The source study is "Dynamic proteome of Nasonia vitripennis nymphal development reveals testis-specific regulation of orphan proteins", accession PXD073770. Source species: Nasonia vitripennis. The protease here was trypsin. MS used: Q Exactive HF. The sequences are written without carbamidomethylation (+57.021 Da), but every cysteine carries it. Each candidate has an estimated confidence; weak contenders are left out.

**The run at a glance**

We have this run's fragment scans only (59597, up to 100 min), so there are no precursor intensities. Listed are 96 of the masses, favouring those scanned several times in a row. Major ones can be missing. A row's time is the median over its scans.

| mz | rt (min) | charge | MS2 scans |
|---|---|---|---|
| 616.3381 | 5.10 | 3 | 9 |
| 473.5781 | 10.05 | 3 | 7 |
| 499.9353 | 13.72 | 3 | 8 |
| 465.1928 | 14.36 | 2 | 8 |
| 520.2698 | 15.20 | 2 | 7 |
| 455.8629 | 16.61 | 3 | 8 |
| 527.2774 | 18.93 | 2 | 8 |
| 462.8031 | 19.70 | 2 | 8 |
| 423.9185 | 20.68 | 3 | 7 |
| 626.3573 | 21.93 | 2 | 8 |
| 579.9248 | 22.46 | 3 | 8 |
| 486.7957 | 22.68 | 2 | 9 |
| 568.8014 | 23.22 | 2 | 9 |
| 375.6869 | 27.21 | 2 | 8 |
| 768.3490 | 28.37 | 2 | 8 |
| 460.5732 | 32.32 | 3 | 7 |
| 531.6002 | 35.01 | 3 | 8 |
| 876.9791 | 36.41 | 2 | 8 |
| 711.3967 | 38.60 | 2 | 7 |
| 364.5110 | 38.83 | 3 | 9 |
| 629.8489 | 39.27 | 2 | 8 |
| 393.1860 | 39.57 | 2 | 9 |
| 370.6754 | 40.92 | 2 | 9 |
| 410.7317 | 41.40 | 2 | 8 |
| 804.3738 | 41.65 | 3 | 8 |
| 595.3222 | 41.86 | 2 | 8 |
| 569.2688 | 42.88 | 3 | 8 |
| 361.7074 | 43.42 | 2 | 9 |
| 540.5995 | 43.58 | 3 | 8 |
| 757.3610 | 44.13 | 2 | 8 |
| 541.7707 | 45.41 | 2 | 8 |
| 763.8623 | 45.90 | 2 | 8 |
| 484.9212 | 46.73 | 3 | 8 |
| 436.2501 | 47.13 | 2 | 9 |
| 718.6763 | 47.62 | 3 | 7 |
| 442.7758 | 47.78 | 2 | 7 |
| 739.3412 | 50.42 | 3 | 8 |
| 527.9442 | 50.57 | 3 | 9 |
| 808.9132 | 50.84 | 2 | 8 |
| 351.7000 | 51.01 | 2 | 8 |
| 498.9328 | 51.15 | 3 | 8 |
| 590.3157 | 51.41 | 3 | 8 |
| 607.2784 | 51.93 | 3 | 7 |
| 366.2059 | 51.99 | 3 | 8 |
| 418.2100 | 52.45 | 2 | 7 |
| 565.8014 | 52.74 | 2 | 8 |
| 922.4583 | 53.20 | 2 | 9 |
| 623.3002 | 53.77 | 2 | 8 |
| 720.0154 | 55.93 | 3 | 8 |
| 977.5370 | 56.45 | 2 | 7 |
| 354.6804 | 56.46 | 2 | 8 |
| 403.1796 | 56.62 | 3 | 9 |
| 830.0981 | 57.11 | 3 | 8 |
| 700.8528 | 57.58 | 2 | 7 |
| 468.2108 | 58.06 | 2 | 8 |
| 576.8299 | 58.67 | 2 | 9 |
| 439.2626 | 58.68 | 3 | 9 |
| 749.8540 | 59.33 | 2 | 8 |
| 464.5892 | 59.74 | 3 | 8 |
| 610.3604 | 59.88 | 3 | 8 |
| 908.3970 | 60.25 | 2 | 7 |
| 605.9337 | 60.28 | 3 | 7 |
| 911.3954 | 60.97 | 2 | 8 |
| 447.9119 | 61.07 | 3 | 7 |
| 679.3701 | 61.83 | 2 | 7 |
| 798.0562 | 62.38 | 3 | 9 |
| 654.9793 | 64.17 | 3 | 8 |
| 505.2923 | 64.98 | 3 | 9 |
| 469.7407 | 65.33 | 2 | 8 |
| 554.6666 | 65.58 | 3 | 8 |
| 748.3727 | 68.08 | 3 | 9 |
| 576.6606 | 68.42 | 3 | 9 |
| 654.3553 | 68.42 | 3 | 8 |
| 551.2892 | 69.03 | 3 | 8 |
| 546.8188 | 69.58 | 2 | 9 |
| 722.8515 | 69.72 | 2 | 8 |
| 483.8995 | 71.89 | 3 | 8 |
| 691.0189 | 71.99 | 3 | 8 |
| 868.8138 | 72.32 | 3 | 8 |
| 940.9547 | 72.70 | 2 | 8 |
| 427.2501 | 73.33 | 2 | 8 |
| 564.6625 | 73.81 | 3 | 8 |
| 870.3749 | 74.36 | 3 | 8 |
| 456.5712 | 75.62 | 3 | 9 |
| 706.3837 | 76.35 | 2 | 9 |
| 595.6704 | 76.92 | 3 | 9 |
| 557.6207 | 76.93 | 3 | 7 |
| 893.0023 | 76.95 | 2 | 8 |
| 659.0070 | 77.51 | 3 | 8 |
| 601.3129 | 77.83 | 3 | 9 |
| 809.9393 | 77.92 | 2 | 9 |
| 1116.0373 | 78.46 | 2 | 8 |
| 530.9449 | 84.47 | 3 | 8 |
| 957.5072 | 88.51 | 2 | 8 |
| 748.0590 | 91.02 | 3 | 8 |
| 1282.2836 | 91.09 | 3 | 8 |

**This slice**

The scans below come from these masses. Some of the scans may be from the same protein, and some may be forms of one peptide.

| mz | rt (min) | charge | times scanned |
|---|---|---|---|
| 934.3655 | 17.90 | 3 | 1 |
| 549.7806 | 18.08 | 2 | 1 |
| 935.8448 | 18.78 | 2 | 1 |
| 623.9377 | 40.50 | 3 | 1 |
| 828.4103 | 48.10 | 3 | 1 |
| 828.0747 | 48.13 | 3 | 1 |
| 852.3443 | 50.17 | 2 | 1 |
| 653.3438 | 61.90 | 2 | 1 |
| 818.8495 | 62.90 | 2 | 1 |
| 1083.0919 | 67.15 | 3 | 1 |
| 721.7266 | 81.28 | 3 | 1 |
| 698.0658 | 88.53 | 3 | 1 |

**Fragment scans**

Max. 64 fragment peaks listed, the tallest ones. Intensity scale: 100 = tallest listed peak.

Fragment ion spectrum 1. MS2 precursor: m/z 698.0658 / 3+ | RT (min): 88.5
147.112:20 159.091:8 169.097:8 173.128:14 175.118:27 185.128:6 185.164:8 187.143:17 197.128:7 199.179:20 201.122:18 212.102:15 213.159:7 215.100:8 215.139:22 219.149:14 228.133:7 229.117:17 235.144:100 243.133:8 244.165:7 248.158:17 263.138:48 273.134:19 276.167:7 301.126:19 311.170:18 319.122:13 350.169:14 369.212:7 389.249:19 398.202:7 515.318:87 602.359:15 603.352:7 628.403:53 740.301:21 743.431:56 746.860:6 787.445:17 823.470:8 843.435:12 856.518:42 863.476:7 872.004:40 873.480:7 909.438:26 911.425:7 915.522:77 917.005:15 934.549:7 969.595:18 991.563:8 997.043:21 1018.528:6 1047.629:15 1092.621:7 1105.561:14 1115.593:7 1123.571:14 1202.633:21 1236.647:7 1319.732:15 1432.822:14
Proposed sequence: none found

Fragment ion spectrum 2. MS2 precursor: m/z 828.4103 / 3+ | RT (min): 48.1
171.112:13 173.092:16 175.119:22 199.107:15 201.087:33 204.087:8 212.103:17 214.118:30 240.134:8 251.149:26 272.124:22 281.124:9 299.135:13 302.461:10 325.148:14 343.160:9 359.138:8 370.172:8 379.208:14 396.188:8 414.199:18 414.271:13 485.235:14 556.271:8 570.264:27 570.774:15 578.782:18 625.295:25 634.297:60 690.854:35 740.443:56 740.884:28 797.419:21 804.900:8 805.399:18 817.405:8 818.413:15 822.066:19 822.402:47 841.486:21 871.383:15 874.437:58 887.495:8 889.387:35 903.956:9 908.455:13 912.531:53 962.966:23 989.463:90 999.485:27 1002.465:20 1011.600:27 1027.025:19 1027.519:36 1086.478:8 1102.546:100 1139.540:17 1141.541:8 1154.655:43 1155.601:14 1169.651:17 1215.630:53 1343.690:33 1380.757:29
Proposed sequence: EATQKSEDIHQILDGSEQNAIR selected as M+1
Assignment confidence: near certain, 99%
Peak labels: a2 (173.09); y1 (175.12); b2 (201.09); int. IH (251.15); int. IHQ (379.21); b10^2+ (570.26); b11-H2O^2+ (625.30); b11^2+ (634.30); y13^2+ (740.88); y14^2+ (797.42); b14^2+ (804.90); b14^2+ isotope (805.40); prec-H2O^3+ (822.07); prec-NH3^3+ (822.40); b8-H2O (871.38); y8 (874.44); b8 (889.39); y17^2+ (962.97); y9 (989.46); b9 (1002.47); y18^2+ (1027.03); y18^2+ isotope (1027.52); y10 (1102.55); b10 (1139.54); y11 (1215.63); y12 (1343.69)

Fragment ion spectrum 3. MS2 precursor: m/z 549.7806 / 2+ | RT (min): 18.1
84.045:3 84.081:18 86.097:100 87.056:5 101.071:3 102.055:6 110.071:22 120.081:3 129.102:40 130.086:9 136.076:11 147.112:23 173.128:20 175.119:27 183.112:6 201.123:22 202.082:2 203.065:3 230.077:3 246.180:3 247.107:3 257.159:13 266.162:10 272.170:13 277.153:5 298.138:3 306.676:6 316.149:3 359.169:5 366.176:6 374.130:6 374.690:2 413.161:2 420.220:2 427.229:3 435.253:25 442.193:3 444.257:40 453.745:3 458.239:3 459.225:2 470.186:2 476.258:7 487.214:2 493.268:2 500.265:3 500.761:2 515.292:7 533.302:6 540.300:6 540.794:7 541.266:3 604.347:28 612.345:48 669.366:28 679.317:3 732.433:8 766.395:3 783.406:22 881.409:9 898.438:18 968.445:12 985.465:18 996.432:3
Proposed sequence: ISDNGPAPTAR
Assignment confidence: near certain, 99%
Peak labels: immonium L/I (86.10); immonium N (87.06); a2 (173.13); y1 (175.12); b2-H2O (183.11); b2 (201.12); int. DN-CO (202.08); int. SD (203.07); int. DN (230.08); b3-H2O (298.14); y6^2+ (306.68); b3 (316.15); int. SDNG (374.13); b4-NH3 (413.16); y4-NH3 (427.23); y4 (444.26); b5-NH3 (470.19); b5 (487.21); y5 (515.29); prec-NH3^2+ (541.27); y6 (612.35); y7 (669.37); y8 (783.41); y9-NH3 (881.41); y9 (898.44); y10-NH3 (968.45); y10 (985.47)

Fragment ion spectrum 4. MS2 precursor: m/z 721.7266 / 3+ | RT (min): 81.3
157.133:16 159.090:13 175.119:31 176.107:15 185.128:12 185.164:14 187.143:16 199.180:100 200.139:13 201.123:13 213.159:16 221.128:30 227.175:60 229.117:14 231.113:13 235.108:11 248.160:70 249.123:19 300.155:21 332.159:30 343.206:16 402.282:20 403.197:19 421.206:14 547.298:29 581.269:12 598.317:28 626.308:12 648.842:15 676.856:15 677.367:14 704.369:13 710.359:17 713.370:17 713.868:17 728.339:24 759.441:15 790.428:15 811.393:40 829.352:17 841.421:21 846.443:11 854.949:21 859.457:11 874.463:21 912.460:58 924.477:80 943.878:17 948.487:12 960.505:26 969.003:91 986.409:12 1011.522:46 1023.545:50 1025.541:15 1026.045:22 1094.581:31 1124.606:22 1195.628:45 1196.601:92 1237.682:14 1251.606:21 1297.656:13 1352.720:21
Proposed sequence: ILLDENIDLIHDIEDKVR
Assignment confidence: near certain, 99%
Peak labels: y1 (175.12); a2 (199.18); b2 (227.18); y3 (402.28); y11^2+ (676.86); y6 (759.44); y13^2+ (790.43); y14-NH3^2+ (846.44); y14^2+ (854.95); y7 (874.46); y15^2+ (912.46); y16^2+ (969.00); y8 (1011.52); y17^2+ (1025.54); y17^2+ isotope (1026.05); y9 (1124.61); y10 (1237.68); y11 (1352.72)
Probably co-isolated: CKDYYVPSALQLFSTSMR/3 at m/z 722.68, with y5 (581.27); y6 (728.34); b6 (829.35); y7 (841.42)

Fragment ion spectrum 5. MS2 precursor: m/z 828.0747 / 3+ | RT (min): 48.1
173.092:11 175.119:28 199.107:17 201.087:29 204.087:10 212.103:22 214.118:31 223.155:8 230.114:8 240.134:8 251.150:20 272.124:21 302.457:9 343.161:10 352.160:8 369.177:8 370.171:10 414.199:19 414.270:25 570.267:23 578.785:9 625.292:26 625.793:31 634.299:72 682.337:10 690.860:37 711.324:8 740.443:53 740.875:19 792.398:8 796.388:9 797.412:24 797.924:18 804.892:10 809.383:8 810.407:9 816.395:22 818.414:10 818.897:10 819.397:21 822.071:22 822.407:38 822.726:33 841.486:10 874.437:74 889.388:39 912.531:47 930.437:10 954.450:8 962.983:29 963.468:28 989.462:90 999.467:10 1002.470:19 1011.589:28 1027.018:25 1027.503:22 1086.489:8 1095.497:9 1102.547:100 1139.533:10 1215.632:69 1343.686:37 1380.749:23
Proposed sequence: EATQKSEDIHQILDGSEQNAIR
Assignment confidence: near certain, 99%
Peak labels: a2 (173.09); y1 (175.12); b2 (201.09); int. TQ-H2O (212.10); int. IH-CO (223.16); int. TQ (230.11); int. IH (251.15); b10^2+ (570.27); b11-H2O^2+ (625.29); b11-NH3^2+ (625.79); b11^2+ (634.30); y13^2+ (740.88); b14-NH3^2+ (796.39); y14^2+ (797.41); b14^2+ (804.89); prec-H2O^3+ (822.07); prec-NH3^3+ (822.41); y8 (874.44); b8 (889.39); y17-NH3^2+ (954.45); y9 (989.46); b9 (1002.47); y18^2+ (1027.02); y10 (1102.55); b10 (1139.53); y11 (1215.63); y12 (1343.69)

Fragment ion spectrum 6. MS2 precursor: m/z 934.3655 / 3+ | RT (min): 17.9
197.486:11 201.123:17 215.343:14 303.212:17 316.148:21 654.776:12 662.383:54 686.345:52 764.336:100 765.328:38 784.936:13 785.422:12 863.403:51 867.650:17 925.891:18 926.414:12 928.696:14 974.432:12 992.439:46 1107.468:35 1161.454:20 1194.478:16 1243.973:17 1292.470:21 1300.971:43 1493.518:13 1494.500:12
Proposed sequence: SIDECNGRNDCGDNSDEVGCDEKR
Assignment confidence: very likely, 90%
Peak labels: b2 (201.12); y2 (303.21); b3 (316.15); y11^2+ (654.78); y6 (764.34); y7 (863.40); y22^3+ (867.65); prec-NH3^3+ (928.70); y8-H2O (974.43); y8 (992.44); y9 (1107.47); b10 (1161.45); y22-NH3^2+ (1292.47); y22^2+ (1300.97); b13 (1493.52)

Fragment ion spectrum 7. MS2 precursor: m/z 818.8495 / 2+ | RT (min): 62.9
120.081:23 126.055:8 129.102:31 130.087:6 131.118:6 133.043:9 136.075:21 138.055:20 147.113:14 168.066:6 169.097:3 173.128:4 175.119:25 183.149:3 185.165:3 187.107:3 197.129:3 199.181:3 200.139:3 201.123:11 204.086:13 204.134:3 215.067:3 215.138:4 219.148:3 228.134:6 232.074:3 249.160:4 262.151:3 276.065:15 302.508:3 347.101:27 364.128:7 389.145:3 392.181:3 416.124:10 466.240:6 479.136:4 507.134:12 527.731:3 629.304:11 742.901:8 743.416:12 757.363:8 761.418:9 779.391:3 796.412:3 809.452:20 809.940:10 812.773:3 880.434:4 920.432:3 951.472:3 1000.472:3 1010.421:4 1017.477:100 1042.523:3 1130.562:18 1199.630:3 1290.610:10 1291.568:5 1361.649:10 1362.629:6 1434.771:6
Proposed sequence: CDACLPYQYGFSR
Assignment confidence: near certain, 99%
Peak labels: immonium F (120.08); a1 (133.04); immonium Y (136.08); y1 (175.12); int. AC (232.07); y2 (262.15); b2 (276.07); b3 (347.10); y4 (466.24); a4 (479.14); b4 (507.13); y5 (629.30); y6 (757.36); y7 (920.43); y8 (1017.48); y9 (1130.56)

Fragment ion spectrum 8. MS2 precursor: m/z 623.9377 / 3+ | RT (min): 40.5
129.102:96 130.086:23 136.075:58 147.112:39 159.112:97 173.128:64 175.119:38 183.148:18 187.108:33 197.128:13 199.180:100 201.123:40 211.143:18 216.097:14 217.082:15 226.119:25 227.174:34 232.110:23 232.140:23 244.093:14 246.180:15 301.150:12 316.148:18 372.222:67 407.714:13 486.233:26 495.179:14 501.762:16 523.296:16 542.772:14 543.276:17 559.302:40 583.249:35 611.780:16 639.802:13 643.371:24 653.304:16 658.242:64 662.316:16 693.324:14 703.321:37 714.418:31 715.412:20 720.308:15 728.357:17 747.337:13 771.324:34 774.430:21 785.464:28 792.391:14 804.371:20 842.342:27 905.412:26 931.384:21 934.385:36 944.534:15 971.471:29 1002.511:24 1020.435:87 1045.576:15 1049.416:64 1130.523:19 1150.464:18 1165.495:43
Proposed sequence: SVNMCIPHHWTCDGR
Assignment confidence: near certain, 99%
Peak labels: a2 (159.11); y1 (175.12); b2 (187.11); y2 (232.14); b3 (301.15); y9^2+ (583.25); y13^2+ (842.34); y7 (931.38); y9 (1165.50)

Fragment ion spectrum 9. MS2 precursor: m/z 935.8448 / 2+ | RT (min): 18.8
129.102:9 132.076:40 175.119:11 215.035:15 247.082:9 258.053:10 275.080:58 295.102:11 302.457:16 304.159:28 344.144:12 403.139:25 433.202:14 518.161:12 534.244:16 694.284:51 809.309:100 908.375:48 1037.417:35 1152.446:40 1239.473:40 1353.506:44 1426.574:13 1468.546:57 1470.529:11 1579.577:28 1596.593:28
Proposed sequence: NCQDNSDEVDCTEER
Assignment confidence: near certain, 99%
Peak labels: y1 (175.12); a2 (247.08); b2-NH3 (258.05); b2 (275.08); y2 (304.16); int. DEV (344.14); b3 (403.14); y3 (433.20); b4 (518.16); y4 (534.24); y5 (694.28); y6 (809.31); y7 (908.38); y8 (1037.42); y9 (1152.45); y10 (1239.47); y11 (1353.51); y12 (1468.55); y13-NH3 (1579.58); y13 (1596.59)

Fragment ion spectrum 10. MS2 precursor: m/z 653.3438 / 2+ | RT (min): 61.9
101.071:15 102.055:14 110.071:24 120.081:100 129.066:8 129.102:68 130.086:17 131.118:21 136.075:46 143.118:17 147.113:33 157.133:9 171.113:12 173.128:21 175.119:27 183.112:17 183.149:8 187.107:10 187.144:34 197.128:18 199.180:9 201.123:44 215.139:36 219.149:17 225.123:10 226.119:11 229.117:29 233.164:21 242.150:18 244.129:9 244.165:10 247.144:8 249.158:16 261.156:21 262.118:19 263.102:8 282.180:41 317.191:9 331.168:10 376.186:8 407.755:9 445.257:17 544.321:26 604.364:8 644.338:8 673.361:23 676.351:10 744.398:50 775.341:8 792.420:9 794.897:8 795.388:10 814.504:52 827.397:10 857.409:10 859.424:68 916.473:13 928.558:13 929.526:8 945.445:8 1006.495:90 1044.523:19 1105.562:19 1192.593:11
Proposed sequence: LSVFDAEVQAAR
Assignment confidence: near certain, 99%
Peak labels: immonium Q (101.07); immonium E (102.06); immonium F (120.08); a2 (173.13); y1 (175.12); b2-H2O (183.11); int. SV (187.11); b2 (201.12); int. VF-CO (219.15); int. EV (229.12); int. VF (247.14); int. FD (263.10); b3-H2O (282.18); y3 (317.19); y5 (544.32); prec-H2O^2+ (644.34); y6 (673.36); y7 (744.40); y8 (859.42); y9 (1006.50); y10 (1105.56); y11 (1192.59)
Probably co-isolated: LFDHFDIGVNK/2 at m/z 652.84, with y1 (147.11); y2 (261.16); b3 (376.19); b6 (775.34); y7 (792.42); b8 (945.45)

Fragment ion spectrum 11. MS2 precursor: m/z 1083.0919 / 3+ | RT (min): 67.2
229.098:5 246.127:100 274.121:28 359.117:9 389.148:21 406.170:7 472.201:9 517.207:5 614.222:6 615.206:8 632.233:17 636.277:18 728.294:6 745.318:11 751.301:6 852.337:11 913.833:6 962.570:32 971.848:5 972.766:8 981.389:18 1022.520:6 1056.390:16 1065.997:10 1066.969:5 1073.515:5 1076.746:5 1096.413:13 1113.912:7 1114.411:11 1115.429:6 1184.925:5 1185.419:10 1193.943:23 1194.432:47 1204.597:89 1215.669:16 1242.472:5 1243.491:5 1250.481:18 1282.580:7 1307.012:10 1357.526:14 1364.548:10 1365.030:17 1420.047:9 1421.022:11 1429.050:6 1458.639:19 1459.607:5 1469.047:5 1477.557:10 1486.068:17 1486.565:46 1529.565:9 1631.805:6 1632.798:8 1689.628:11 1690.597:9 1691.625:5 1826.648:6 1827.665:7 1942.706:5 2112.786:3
Proposed sequence: CIDQDLICDGIDHCGDNFDETDCTAER selected as M+3
Assignment confidence: near certain, 99%
Peak labels: a2 (246.13); b2 (274.12); int. DQD (359.12); b3 (389.15); int. IDQD (472.20); b4 (517.21); b5-H2O (614.22); b5-NH3 (615.21); b5 (632.23); y5 (636.28); b6-NH3 (728.29); b6 (745.32); y6 (751.30); y7 (852.34); y15^2+ (913.83); y8 (981.39); y18^2+ (1056.39); y9 (1096.41); y19^2+ (1113.91); y19^2+ isotope (1114.41); b9-H2O (1115.43); y20-H2O^2+ (1184.93); y20-NH3^2+ (1185.42); y20^2+ (1193.94); y10 (1243.49); y21^2+ (1250.48); y22^2+ (1307.01); y11 (1357.53); y23^2+ (1364.55); y24-NH3^2+ (1420.05); y25-NH3^2+ (1477.56); y25^2+ (1486.07); y25^2+ isotope (1486.57); y13 (1529.57); y14 (1689.63); y15 (1826.65); y15 isotope (1827.67)

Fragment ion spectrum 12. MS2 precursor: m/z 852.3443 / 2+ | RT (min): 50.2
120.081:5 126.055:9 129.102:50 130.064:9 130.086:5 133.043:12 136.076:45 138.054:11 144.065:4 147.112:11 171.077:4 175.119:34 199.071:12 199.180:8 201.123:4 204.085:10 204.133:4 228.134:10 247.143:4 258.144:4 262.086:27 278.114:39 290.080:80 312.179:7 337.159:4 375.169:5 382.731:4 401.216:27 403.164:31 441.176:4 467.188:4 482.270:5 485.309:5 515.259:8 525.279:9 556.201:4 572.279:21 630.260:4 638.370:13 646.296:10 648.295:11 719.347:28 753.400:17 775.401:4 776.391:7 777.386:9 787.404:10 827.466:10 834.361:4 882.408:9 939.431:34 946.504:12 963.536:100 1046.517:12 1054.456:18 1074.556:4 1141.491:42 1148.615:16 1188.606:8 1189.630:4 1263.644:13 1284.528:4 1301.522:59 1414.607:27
Proposed sequence: CEICSDGYFGNPER
Assignment confidence: near certain, 99%
Peak labels: immonium F (120.08); a1 (133.04); immonium Y (136.08); y1 (175.12); a2 (262.09); b2 (290.08); a3 (375.17); y3 (401.22); b3 (403.16); y4 (515.26); y5 (572.28); y6 (719.35); y7 (882.41); y8 (939.43); y9 (1054.46); y10 (1141.49); y11 (1301.52); y12 (1414.61)
Probably co-isolated: YNYDGQPIDINVHR/2 at m/z 852.41, with b2 (278.11); y2 (312.18); b3 (441.18); b4 (556.20); y5 (638.37); y6 (753.40); y8 (963.54); y10 (1148.62); y11 (1263.64)

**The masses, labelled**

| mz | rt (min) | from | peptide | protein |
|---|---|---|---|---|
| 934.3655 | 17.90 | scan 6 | SIDECNGRNDCGDNSDEVGCDEKR | Uncharacterized protein (A0A7M7Q8A9) |
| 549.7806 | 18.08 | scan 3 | ISDNGPAPTAR | Laminin subunit gamma-1 (A0A7M7G9M7) |
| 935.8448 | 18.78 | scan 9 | NCQDNSDEVDCTEER | Uncharacterized protein (A0A7M7Q8A9) |
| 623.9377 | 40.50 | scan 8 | SVNMCIPHHWTCDGR | Uncharacterized protein (A0A7M7Q8A9) |
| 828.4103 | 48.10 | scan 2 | EATQKSEDIHQILDGSEQNAIR selected as M+1 | Laminin subunit gamma-1 (A0A7M7G9M7) |
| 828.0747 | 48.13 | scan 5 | EATQKSEDIHQILDGSEQNAIR | Laminin subunit gamma-1 (A0A7M7G9M7) |
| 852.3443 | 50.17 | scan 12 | CEICSDGYFGNPER | Laminin subunit gamma-1 (A0A7M7G9M7) |
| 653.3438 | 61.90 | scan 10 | LSVFDAEVQAAR | Laminin subunit gamma-1 (A0A7M7G9M7) |
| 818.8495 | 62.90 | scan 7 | CDACLPYQYGFSR | Laminin subunit gamma-1 (A0A7M7G9M7) |
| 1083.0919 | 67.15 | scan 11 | CIDQDLICDGIDHCGDNFDETDCTAER selected as M+3 | Uncharacterized protein (A0A7M7Q8A9) |
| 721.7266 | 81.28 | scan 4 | ILLDENIDLIHDIEDKVR | Laminin subunit gamma-1 (A0A7M7G9M7) |
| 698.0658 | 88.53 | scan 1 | unknown | - |

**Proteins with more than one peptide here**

- Scans 2, 3, 4, 5, 7, 10 and 12: 6 peptides of Laminin subunit gamma-1 (A0A7M7G9M7). These scans cover residues 582-592, 805-818, 966-978, 1312-1329, 1380-1391 and 1410-1431 of its 1618 residues.
- Scans 6, 8, 9 and 11: 4 peptides of Uncharacterized protein (100116852, A0A7M7Q8A9). These scans cover residues 58-72, 124-138, 173-196 and 255-281 of its 409 residues.